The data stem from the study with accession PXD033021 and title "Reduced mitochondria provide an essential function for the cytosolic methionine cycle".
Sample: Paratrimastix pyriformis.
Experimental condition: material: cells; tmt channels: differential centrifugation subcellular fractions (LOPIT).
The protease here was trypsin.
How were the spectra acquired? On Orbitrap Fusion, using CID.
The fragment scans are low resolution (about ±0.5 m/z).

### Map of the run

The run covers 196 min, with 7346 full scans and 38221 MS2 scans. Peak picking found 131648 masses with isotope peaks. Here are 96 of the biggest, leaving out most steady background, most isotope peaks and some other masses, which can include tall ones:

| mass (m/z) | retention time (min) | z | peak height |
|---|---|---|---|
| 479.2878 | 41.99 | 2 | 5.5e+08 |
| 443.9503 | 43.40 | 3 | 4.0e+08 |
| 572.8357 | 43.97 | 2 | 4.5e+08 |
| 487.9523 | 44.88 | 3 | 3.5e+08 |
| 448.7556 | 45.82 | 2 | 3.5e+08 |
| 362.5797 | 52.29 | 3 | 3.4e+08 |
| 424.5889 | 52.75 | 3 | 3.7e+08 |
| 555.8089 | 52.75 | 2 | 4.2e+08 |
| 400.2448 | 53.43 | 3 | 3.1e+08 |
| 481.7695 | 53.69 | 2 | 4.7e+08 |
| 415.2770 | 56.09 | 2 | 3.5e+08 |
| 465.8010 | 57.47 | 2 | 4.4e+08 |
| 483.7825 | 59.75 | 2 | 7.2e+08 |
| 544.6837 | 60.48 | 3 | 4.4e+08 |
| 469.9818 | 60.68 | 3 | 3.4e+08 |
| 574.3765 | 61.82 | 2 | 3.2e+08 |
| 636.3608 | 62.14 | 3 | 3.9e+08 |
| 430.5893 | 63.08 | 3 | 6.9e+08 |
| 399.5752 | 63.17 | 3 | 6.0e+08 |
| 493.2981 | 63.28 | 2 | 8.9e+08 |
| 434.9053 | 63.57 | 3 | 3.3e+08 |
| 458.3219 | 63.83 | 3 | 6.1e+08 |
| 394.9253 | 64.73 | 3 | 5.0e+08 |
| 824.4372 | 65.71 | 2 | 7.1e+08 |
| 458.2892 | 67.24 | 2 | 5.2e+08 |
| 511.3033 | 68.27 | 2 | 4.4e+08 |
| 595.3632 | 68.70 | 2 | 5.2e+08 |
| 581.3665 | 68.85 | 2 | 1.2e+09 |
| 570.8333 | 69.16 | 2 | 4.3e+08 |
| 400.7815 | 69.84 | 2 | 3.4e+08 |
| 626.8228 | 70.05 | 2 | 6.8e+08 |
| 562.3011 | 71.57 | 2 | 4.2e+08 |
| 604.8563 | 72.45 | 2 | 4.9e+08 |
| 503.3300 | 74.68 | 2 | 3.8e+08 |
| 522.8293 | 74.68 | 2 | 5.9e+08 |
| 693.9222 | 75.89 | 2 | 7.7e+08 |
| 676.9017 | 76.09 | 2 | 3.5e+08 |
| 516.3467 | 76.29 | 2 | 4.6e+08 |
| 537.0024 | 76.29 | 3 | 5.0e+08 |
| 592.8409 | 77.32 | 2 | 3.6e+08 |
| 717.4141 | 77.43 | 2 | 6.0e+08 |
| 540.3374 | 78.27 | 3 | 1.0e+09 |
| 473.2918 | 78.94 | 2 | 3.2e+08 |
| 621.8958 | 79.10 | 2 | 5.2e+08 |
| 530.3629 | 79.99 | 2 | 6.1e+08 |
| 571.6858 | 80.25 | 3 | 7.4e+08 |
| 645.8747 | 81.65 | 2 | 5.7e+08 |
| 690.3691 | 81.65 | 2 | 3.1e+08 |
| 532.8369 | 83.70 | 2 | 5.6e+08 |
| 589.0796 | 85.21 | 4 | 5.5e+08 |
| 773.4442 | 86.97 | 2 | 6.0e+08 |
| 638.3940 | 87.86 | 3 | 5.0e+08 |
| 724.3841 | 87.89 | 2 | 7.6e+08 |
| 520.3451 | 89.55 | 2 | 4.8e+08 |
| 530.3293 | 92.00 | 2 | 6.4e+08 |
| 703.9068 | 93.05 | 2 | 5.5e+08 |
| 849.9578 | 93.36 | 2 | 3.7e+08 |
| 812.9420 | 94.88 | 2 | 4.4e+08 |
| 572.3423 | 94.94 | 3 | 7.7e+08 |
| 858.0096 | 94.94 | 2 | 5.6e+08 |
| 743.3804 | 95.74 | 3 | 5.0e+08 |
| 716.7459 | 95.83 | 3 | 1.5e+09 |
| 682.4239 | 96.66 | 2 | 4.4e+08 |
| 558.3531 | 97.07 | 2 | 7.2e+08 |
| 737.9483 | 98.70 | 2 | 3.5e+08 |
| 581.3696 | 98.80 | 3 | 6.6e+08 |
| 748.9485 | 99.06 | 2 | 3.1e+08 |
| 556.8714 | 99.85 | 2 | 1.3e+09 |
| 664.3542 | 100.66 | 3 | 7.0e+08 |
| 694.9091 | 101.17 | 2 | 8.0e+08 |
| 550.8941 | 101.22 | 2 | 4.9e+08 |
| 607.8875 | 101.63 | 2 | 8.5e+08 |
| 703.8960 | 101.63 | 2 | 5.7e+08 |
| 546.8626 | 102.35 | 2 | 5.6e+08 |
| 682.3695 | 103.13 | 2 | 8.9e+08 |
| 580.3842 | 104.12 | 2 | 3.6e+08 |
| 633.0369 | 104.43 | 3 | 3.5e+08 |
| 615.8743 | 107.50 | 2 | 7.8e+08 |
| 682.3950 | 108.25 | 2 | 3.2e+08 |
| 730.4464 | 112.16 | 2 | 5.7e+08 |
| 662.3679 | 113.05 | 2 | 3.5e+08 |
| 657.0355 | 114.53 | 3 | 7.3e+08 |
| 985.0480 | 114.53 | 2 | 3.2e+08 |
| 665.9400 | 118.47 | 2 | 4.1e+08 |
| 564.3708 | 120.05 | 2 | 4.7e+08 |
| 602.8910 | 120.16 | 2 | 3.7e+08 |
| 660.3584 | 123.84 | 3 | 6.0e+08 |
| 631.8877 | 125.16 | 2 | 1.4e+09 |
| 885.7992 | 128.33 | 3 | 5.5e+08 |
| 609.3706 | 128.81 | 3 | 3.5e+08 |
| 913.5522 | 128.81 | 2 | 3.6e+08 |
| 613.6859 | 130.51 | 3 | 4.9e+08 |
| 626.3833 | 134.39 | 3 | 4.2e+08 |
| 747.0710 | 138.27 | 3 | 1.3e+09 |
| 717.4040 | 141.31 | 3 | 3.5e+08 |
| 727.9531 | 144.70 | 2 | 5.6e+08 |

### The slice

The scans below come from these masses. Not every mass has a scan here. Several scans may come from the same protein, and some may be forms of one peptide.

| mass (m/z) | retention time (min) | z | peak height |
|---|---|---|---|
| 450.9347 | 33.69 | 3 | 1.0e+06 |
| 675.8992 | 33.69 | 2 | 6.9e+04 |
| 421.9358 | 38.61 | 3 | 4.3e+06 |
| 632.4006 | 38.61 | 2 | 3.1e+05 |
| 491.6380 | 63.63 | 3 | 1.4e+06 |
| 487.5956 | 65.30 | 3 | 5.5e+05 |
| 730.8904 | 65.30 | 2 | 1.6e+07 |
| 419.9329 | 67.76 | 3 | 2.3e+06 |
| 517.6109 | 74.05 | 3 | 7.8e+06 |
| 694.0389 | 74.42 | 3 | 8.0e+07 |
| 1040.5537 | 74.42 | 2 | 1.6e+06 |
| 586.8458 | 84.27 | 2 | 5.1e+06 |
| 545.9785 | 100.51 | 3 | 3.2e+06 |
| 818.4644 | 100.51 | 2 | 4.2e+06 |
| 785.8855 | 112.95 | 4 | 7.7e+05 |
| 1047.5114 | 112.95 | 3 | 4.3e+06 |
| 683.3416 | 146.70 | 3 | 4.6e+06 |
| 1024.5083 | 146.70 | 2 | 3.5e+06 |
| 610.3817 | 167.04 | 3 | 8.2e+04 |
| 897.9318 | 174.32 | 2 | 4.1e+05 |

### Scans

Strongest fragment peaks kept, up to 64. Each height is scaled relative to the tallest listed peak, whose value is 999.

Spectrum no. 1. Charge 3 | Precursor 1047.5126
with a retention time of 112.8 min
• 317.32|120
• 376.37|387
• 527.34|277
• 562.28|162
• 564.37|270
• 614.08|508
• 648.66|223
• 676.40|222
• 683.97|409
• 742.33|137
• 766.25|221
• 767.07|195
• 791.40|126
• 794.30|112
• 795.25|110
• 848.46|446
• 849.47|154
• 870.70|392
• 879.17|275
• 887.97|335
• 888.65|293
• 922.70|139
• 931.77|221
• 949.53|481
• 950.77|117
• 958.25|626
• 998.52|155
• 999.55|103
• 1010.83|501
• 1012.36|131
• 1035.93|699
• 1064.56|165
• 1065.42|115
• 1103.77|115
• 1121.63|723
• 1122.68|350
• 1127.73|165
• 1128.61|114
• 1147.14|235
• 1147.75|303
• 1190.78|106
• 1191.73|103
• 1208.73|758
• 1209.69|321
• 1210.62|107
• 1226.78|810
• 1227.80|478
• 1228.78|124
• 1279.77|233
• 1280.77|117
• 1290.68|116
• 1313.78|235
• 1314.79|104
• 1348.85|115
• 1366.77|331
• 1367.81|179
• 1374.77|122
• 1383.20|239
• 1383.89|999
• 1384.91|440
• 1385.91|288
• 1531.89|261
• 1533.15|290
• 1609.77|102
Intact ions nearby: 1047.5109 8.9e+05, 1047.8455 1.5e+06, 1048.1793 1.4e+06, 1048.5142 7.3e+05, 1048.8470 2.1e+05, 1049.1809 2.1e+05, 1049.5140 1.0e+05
Marked peaks: 376.37 is y1+, 562.28 is y2+, 676.40 is y3+, 791.40 is y4+, 848.46 is y5+, 949.53 is y6+, 1064.56 is y7+, 1121.63 is y8+, 1208.73 is y9+, 1279.77 is y10+, 1366.77 is y11+, 683.97 is y11++, 1609.77 is y14+, 958.25 is y17++, 317.32 is b1+, 527.34 is b3+, 742.33 is b5+, 870.70 is b6+, 1127.73 is b8+, 1226.78 is b9+, 1313.78 is b10+, 1531.89 is b12+, 887.97 is b15++, 931.77 is b16++, 1010.83 is b18++, 1147.14 is b21++, 1383.20 is b25++, 922.70 is b16-H2O++, 879.17 is y15++ or b15-H2O++, 998.52 is b7+ or y18-H2O++, 849.47 is y5+ isotope, 1065.42 is y7+ isotope, 1122.68 is y8+ isotope, 1128.61 is b8+ isotope, 1209.69 is y9+ isotope, 1227.80 is b9+ isotope, 1280.77 is y10+ isotope, 1314.79 is b10+ isotope
Peptide: (+229.16)-SPLSQQQEVSAFGDASASGDTGDNWK(+229.16)
Confidence: high, 99%
From: Stromal cell-derived factor 2 (PAPYR_3825, A0ABQ8UPZ2)

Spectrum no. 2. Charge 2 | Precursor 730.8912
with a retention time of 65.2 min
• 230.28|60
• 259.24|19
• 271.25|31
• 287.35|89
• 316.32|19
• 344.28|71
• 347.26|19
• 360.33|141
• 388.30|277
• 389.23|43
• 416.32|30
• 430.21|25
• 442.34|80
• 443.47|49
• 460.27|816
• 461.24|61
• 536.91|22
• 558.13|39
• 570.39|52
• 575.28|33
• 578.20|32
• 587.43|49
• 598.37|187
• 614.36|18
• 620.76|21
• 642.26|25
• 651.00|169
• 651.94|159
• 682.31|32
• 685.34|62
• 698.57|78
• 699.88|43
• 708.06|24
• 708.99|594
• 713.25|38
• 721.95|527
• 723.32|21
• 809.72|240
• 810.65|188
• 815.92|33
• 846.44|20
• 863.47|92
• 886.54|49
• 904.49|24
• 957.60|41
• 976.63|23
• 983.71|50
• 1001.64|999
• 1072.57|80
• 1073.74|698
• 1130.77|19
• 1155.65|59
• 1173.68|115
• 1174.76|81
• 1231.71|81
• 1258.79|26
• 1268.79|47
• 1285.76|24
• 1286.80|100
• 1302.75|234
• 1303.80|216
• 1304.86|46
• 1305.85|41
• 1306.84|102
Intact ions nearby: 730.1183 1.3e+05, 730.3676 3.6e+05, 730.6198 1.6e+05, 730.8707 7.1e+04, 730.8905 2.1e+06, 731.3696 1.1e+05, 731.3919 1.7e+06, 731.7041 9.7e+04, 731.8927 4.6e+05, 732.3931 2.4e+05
Marked peaks: 460.27 is y4+, 575.28 is y5+, 863.47 is y7+, 976.63 is y8+, 1073.74 is y9+, 287.35 is b1+, 388.30 is b2+, 598.37 is b4+, 886.54 is b6+, 1001.64 is b7+, 1072.57 is b8+, 1173.68 is b9+, 1286.80 is b10+, 271.25 is y2-NH3+, 442.34 is y4-H2O+, 846.44 is y7-NH3+, 983.71 is b7-H2O+, 1155.65 is b9-H2O+, 1268.79 is b10-H2O+, 259.24 is a1+, 360.33 is a2+, 570.39 is a4+, 698.57 is a5+, 1258.79 is a10+, 721.95 is p-H2O++, 461.24 is y4+ isotope
Peptide: (+229.16)-GTPIQC(+57.02)DATIR
Confidence: high, 99%
From: Stromal cell-derived factor 2 (PAPYR_3825, A0ABQ8UPZ2)

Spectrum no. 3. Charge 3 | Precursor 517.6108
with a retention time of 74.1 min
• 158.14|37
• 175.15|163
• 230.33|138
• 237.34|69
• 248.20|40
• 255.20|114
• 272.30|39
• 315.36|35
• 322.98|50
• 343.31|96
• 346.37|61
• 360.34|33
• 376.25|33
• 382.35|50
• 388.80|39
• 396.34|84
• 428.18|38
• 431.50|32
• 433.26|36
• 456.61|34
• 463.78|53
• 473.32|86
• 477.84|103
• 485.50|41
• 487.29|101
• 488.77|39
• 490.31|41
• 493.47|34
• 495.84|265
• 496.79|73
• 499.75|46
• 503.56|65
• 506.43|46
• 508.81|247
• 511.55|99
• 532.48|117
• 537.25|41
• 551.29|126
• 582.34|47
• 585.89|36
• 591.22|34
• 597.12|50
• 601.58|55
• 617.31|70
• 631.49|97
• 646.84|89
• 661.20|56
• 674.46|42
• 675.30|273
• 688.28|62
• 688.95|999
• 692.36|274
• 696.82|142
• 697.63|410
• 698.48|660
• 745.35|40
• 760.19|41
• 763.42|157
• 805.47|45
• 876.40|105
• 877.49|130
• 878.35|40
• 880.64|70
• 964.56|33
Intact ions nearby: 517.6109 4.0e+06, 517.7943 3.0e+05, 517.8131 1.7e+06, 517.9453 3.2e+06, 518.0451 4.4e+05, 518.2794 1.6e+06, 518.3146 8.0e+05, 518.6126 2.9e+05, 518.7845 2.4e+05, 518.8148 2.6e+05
Marked peaks: 175.15 is y1+, 597.12 is y4+, 760.19 is y5+, 964.56 is y7+, 396.34 is b3++, 477.84 is b4++, 551.29 is b5++, 631.49 is b6++, 688.95 is b7++, 158.14 is y1-NH3+, 763.42 is a3+
Peptide: (+229.16)-K(+229.16)GFYFC(+57.02)DR
Confidence: fairly high, 95%
From: glutamate--tRNA ligase (PAPYR_6554, A0ABQ8UM84)

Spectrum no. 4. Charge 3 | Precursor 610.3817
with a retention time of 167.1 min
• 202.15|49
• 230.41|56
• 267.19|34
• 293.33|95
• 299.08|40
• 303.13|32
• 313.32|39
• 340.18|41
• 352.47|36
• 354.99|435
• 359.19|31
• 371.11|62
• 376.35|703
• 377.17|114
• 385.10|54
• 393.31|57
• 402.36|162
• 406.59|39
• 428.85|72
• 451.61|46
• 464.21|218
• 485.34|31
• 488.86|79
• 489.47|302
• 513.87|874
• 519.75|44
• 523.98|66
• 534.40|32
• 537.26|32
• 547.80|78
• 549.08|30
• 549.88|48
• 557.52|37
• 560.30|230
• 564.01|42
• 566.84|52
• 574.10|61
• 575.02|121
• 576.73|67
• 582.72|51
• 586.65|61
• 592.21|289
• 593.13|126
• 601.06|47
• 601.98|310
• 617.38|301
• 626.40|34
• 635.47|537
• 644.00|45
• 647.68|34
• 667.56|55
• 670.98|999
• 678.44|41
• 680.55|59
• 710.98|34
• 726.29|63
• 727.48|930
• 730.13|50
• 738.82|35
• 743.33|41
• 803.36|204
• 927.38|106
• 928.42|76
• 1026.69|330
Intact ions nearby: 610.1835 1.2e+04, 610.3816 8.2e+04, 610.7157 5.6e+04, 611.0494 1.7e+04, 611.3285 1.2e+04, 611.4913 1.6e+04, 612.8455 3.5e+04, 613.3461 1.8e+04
Marked peaks: 376.35 is y1+, 489.47 is y2+, 560.30 is y3+, 617.38 is y4+, 803.36 is y5+, 402.36 is y5++, 557.52 is b3+, 743.33 is b5+, 428.85 is b6++, 927.38 is b7+, 464.21 is b7++, 1026.69 is b8+, 513.87 is b8++, 635.47 is b10++, 670.98 is b11++, 727.48 is b12++, 592.21 is y9-H2O++, 377.17 is y1+ isotope, 928.42 is b7+ isotope
Peptide: (+229.16)-LTLADLAVWGALK(+229.16)
Confidence: high, 99%
From: glutamate--tRNA ligase (PAPYR_6554, A0ABQ8UM84)

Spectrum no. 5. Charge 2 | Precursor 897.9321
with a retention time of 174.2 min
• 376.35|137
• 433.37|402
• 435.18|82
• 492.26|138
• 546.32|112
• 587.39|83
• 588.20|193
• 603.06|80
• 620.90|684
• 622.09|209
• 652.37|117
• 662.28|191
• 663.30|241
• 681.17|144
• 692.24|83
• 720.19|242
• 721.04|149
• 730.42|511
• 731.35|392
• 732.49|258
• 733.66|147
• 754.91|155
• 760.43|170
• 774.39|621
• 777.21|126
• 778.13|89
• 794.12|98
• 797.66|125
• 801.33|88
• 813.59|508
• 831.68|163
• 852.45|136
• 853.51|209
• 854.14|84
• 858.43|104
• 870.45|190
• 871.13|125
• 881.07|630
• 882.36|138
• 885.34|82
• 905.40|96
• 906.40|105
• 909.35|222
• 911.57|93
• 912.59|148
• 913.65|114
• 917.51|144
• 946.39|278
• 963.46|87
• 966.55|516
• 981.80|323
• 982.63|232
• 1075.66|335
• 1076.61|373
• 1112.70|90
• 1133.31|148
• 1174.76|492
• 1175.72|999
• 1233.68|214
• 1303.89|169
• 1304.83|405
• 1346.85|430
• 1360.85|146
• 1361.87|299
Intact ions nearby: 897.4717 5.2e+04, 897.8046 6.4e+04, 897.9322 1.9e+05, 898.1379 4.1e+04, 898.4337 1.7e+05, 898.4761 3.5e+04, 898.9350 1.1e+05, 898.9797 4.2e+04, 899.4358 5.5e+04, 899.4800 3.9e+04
Marked peaks: 435.18 is y3+, 492.26 is y4+, 720.19 is y6+, 1133.31 is y10+, 662.28 is b3+, 777.21 is b4+, 905.40 is b5+, 1075.66 is b7+, 1174.76 is b8+, 1360.85 is b10+, 603.06 is y5-H2O+, 721.04 is y6+ isotope
Peptide: (+229.16)-WFVDQGLVEGWDD
Confidence: high, 99%
From: glutamate--tRNA ligase (PAPYR_6554, A0ABQ8UM84)

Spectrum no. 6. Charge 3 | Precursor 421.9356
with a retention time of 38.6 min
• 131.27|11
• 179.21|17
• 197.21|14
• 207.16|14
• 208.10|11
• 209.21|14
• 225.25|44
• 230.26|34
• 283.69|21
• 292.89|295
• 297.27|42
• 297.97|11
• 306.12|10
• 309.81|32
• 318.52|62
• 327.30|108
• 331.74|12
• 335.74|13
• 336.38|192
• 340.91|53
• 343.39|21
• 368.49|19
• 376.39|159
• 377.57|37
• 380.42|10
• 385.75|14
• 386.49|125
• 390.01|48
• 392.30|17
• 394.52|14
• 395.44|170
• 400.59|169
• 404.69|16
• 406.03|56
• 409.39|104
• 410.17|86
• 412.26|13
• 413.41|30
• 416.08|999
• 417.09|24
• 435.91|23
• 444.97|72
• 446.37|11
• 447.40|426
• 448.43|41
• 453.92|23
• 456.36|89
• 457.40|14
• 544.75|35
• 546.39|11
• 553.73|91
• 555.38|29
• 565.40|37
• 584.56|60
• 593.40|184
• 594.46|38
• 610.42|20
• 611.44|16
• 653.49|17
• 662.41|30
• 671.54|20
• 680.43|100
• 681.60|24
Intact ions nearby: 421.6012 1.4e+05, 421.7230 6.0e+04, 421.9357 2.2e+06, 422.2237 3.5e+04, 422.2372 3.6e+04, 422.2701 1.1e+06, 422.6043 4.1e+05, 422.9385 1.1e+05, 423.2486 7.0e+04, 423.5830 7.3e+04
Marked peaks: 376.39 is y1+, 447.40 is y2+, 584.56 is y3+, 292.89 is y3++, 671.54 is y4+, 336.38 is y4++, 343.39 is b1+, 456.36 is b2+, 593.40 is b3+, 680.43 is b4+, 340.91 is b4++, 409.39 is b5++, 444.97 is b6++, 327.30 is y4-H2O++, 400.59 is b5-H2O++, 565.40 is a3+, 416.08 is p-H2O+++, 377.57 is y1+ isotope, 448.43 is y2+ isotope, 457.40 is b2+ isotope, 594.46 is b3+ isotope, 681.60 is b4+ isotope
Peptide: (+229.16)-LLHSHAK(+229.16)
Confidence: high, 99%
From: Stromal cell-derived factor 2 (PAPYR_3825, A0ABQ8UPZ2)

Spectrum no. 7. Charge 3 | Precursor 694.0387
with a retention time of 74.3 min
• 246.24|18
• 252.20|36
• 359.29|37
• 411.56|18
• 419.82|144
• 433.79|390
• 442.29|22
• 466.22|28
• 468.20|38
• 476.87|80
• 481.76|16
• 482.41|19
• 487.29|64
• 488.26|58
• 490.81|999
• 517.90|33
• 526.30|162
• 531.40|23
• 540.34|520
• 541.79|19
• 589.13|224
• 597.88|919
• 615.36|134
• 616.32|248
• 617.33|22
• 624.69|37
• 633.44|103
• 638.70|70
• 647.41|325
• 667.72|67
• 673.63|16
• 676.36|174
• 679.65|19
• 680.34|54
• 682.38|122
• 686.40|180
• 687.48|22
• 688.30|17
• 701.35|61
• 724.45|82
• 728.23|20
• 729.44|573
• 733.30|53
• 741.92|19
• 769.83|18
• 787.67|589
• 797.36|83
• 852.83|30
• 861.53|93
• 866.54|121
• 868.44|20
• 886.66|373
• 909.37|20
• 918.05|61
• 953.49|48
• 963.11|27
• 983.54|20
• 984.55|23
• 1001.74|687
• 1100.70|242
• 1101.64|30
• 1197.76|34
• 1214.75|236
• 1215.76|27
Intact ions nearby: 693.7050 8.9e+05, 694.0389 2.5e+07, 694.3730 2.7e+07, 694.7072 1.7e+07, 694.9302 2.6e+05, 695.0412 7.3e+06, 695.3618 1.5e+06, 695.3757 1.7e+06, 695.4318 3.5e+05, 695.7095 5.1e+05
Marked peaks: 246.24 is y2+, 487.29 is y4+, 615.36 is y5+, 686.40 is y6+, 787.67 is y7+, 886.66 is y8+, 1001.74 is y9+, 1100.70 is y10+, 1214.75 is y11+, 676.36 is y12++, 616.32 is b3+, 729.44 is b4+, 866.54 is b5+, 433.79 is b5++, 490.81 is b6++, 540.34 is b7++, 597.88 is b8++, 647.41 is b9++, 918.05 is b14++, 953.49 is b15++, 984.55 is y9-NH3+, 589.13 is b8-H2O++, 797.36 is y14++ or b12++, 861.53 is y15++ or b13++, 617.33 is b3+ isotope, 687.48 is y6+ isotope, 1101.64 is y10+ isotope, 1215.76 is y11+ isotope
Peptide: (+229.16)-EEQIHNVDVTAQQIAR
Confidence: high, 99%
From: Carbamate kinase (PAPYR_6208, A0ABQ8UFR7)

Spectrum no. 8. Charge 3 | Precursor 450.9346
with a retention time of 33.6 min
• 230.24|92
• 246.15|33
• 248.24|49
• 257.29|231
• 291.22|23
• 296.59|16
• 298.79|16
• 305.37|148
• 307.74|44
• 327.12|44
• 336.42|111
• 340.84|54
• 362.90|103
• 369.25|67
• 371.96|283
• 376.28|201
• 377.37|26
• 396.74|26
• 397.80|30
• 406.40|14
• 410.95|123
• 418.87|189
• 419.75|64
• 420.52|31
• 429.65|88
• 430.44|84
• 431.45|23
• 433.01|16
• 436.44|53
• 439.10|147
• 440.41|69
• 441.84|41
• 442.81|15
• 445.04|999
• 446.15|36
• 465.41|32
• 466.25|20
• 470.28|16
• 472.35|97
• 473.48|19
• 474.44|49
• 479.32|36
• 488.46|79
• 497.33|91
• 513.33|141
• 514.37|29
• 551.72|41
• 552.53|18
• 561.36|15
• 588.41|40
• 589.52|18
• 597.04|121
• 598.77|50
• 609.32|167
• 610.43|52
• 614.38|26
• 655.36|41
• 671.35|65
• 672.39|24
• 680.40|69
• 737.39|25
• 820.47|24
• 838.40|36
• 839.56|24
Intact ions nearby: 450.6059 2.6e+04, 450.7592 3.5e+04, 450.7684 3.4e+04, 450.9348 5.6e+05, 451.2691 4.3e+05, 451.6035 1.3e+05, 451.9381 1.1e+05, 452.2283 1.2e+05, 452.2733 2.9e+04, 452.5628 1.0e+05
Marked peaks: 376.28 is y1+, 513.33 is y2+, 257.29 is y2++, 614.38 is y3+, 671.35 is y4+, 336.42 is y4++, 371.96 is y5++, 440.41 is y6++, 472.35 is b2+, 609.32 is b3+, 305.37 is b3++, 680.40 is b4+, 340.84 is b4++, 737.39 is b5+, 369.25 is b5++, 838.40 is b6+, 488.46 is b7++, 362.90 is y5-H2O++, 820.47 is b6-H2O+, 410.95 is b6-H2O++, 445.04 is p-H2O+++, 377.37 is y1+ isotope, 473.48 is b2+ isotope, 514.37 is y2+ isotope, 610.43 is b3+ isotope, 672.39 is y4+ isotope, 839.56 is b6+ isotope
Peptide: (+229.16)-LEHAGTHK(+229.16)
Confidence: high, 99%
From: Stromal cell-derived factor 2 (PAPYR_3825, A0ABQ8UPZ2)

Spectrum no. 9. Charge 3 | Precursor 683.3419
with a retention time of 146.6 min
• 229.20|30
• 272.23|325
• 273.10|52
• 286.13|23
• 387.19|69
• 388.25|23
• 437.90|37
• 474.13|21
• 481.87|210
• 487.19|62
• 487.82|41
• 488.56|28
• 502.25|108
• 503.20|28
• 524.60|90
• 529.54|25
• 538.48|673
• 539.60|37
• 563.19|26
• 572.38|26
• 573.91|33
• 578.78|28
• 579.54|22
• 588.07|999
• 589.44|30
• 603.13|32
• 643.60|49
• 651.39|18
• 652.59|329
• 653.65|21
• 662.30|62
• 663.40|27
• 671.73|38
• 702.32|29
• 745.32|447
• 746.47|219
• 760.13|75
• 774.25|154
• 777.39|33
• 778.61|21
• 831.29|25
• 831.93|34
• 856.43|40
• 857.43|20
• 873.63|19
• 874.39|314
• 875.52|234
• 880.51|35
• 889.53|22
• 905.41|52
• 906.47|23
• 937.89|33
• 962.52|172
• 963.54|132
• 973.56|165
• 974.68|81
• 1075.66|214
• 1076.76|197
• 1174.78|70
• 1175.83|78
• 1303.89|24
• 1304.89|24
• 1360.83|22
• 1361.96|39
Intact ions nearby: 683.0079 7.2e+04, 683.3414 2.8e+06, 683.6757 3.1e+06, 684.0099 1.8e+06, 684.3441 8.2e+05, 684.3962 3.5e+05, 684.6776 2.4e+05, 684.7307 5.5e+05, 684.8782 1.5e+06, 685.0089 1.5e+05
Compared with scan 5, the neutral mass is about 253.15 Da heavier. Shared peaks include scan 5's b3+, b4+, b5+, b7+, b8+ and b10+. Moved by the same mass: scan 5's y4+ to 745.32 (y6+ here), y6+ to 973.56 (y8+ here).
Marked peaks: 272.23 is y2+, 387.19 is y3+, 502.25 is y4+, 745.32 is y6+, 874.39 is y7+, 437.90 is y7++, 973.56 is y8+, 487.19 is y8++, 572.38 is y10++, 662.30 is b3+, 777.39 is b4+, 905.41 is b5+, 962.52 is b6+, 481.87 is b6++, 1075.66 is b7+, 538.48 is b7++, 1174.78 is b8+, 588.07 is b8++, 652.59 is b9++, 1360.83 is b10+, 774.25 is b11++, 503.20 is y4+ isotope, 663.40 is b3+ isotope, 746.47 is y6+ isotope, 906.47 is b5+ isotope, 963.54 is b6+ isotope, 974.68 is y8+ isotope
Peptide: (+229.16)-WFVDQGLVEGWDDPR
Confidence: high, 99%
From: glutamate--tRNA ligase (PAPYR_6554, A0ABQ8UM84)

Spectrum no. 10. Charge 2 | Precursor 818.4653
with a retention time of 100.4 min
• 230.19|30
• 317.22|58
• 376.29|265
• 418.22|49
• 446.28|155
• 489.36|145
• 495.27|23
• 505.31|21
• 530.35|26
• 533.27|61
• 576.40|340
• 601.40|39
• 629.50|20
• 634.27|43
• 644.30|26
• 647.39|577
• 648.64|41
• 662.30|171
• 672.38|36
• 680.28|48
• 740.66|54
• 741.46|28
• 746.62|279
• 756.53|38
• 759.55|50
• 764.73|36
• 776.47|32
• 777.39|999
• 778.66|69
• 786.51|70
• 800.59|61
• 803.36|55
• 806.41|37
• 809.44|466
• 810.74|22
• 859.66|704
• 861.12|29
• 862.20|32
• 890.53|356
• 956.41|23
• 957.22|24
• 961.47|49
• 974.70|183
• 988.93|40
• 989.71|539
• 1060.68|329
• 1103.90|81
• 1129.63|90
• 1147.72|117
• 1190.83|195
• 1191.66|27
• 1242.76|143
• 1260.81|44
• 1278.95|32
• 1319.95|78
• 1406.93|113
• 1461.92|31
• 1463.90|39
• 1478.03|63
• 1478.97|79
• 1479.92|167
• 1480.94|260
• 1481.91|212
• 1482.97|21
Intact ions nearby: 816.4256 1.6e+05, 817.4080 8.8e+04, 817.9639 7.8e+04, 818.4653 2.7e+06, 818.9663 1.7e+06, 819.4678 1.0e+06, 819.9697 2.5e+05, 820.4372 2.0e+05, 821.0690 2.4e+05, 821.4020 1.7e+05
Marked peaks: 376.29 is y1+, 489.36 is y2+, 576.40 is y3+, 647.39 is y4+, 746.62 is y5+, 859.66 is y6+, 974.70 is y7+, 1103.90 is y8+, 1190.83 is y9+, 1319.95 is y10+, 317.22 is b1+, 446.28 is b2+, 533.27 is b3+, 662.30 is b4+, 777.39 is b5+, 890.53 is b6+, 989.71 is b7+, 1060.68 is b8+, 1147.72 is b9+, 1260.81 is b10+, 629.50 is y4-H2O+, 644.30 is b4-H2O+, 759.55 is b5-H2O+, 1129.63 is b9-H2O+, 1242.76 is b10-H2O+, 418.22 is a2+, 505.31 is a3+, 634.27 is a4+, 809.44 is p-H2O++, 1191.66 is y9+ isotope
Peptide: (+229.16)-SESEDLVASLK(+229.16)
Confidence: high, 99%
From: glutamate--tRNA ligase (PAPYR_6554, A0ABQ8UM84)

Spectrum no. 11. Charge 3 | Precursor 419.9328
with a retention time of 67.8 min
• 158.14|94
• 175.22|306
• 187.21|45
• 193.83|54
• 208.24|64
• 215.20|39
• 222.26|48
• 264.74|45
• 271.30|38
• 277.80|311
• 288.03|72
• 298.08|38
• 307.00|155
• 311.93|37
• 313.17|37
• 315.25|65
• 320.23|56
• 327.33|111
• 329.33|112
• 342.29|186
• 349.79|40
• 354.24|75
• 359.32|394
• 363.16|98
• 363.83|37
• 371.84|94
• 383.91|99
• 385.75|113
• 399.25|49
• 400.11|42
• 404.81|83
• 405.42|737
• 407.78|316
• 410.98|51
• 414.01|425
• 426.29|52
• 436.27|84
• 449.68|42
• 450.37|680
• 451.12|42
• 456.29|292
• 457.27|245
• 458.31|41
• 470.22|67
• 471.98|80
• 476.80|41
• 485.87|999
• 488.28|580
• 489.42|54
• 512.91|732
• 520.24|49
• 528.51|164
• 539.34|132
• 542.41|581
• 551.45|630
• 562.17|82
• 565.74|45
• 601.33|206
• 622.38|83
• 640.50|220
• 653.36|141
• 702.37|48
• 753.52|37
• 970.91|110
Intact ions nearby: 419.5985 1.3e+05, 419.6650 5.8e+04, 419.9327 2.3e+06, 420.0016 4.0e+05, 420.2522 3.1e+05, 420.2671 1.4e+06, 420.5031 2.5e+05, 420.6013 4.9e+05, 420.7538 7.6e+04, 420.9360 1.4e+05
Marked peaks: 175.22 is y1+, 359.32 is y3+, 488.28 is y4+, 601.33 is y5+, 702.37 is y6+, 193.83 is b1++, 222.26 is b2++, 329.33 is b4++, 385.75 is b5++, 450.37 is b6++, 485.87 is b7++, 542.41 is b8++, 158.14 is y1-NH3+, 271.30 is y2-NH3+, 342.29 is y3-NH3+, 426.29 is b2-NH3+, 539.34 is b3-NH3+, 640.50 is b4-NH3+, 528.51 is a3+, 414.01 is p-H2O+++, 489.42 is y4+ isotope
Peptide: (+229.16)-RGLTIEALR
Confidence: high, 99%
From: glutamate--tRNA ligase (PAPYR_6554, A0ABQ8UM84)

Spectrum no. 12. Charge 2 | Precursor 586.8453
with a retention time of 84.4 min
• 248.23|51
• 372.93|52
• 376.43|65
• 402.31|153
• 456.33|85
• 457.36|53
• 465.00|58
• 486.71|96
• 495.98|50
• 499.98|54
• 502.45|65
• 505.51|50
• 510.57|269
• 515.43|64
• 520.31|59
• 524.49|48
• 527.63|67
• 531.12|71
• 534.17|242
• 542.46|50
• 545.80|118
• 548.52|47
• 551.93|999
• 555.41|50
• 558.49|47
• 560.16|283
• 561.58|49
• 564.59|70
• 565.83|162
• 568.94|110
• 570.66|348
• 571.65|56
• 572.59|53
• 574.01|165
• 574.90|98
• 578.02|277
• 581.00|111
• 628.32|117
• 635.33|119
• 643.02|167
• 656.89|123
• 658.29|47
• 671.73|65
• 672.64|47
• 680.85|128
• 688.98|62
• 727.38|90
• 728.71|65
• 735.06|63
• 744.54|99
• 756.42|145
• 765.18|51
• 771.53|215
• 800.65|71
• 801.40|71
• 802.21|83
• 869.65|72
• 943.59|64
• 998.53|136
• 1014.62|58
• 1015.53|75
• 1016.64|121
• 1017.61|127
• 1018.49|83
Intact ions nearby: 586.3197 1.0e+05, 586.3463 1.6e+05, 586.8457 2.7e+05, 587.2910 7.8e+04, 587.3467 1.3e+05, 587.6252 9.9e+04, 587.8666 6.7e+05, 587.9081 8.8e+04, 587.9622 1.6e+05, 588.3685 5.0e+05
Marked peaks: 658.29 is y5+, 771.53 is y6+, 402.31 is b2+, 515.43 is b3+, 628.32 is b4+, 756.42 is b5+, 998.53 is b7+, 578.02 is p-H2O++
Peptide: (+229.16)-GDIIQLER
Confidence: fairly high, 90%
From: glutamate--tRNA ligase (PAPYR_6554, A0ABQ8UM84)

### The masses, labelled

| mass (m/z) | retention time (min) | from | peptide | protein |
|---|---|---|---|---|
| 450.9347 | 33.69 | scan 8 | (+229.16)-LEHAGTHK(+229.16) | Stromal cell-derived factor 2 (A0ABQ8UPZ2) |
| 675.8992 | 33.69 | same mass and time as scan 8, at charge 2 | (+229.16)-LEHAGTHK(+229.16) | Stromal cell-derived factor 2 (A0ABQ8UPZ2) |
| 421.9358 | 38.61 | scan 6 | (+229.16)-LLHSHAK(+229.16) | Stromal cell-derived factor 2 (A0ABQ8UPZ2) |
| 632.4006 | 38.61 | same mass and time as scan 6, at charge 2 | (+229.16)-LLHSHAK(+229.16) | Stromal cell-derived factor 2 (A0ABQ8UPZ2) |
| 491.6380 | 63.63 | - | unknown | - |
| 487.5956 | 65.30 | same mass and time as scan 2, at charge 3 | (+229.16)-GTPIQC(+57.02)DATIR | Stromal cell-derived factor 2 (A0ABQ8UPZ2) |
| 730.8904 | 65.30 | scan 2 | (+229.16)-GTPIQC(+57.02)DATIR | Stromal cell-derived factor 2 (A0ABQ8UPZ2) |
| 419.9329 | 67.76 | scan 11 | (+229.16)-RGLTIEALR | glutamate--tRNA ligase (A0ABQ8UM84) |
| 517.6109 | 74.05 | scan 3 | (+229.16)-K(+229.16)GFYFC(+57.02)DR | glutamate--tRNA ligase (A0ABQ8UM84) |
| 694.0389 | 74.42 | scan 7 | (+229.16)-EEQIHNVDVTAQQIAR | Carbamate kinase (A0ABQ8UFR7) |
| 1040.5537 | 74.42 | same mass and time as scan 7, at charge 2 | (+229.16)-EEQIHNVDVTAQQIAR | Carbamate kinase (A0ABQ8UFR7) |
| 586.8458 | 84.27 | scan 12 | (+229.16)-GDIIQLER | glutamate--tRNA ligase (A0ABQ8UM84) |
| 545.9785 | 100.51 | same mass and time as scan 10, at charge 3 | (+229.16)-SESEDLVASLK(+229.16) | glutamate--tRNA ligase (A0ABQ8UM84) |
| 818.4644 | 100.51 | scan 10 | (+229.16)-SESEDLVASLK(+229.16) | glutamate--tRNA ligase (A0ABQ8UM84) |
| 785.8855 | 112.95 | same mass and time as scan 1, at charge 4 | (+229.16)-SPLSQQQEVSAFGDASASGDTGDNWK(+229.16) | Stromal cell-derived factor 2 (A0ABQ8UPZ2) |
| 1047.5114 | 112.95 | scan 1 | (+229.16)-SPLSQQQEVSAFGDASASGDTGDNWK(+229.16) | Stromal cell-derived factor 2 (A0ABQ8UPZ2) |
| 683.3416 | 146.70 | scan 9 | (+229.16)-WFVDQGLVEGWDDPR | glutamate--tRNA ligase (A0ABQ8UM84) |
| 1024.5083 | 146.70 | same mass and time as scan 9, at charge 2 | (+229.16)-WFVDQGLVEGWDDPR | glutamate--tRNA ligase (A0ABQ8UM84) |
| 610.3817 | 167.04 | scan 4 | (+229.16)-LTLADLAVWGALK(+229.16) | glutamate--tRNA ligase (A0ABQ8UM84) |
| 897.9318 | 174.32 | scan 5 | (+229.16)-WFVDQGLVEGWDD | glutamate--tRNA ligase (A0ABQ8UM84) |

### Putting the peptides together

- Scans 1, 2, 6 and 8: 4 peptides of Stromal cell-derived factor 2 (PAPYR_3825, A0ABQ8UPZ2). These scans cover residues 100-118, 127-152 and 181-187 of its 287 residues.
- Scans 3, 4, 5, 9, 10, 11 and 12: 7 peptides of glutamate--tRNA ligase (PAPYR_6554, A0ABQ8UM84). These scans cover residues 28-38, 115-127, 485-499, 509-517 and 711-726 of its 756 residues.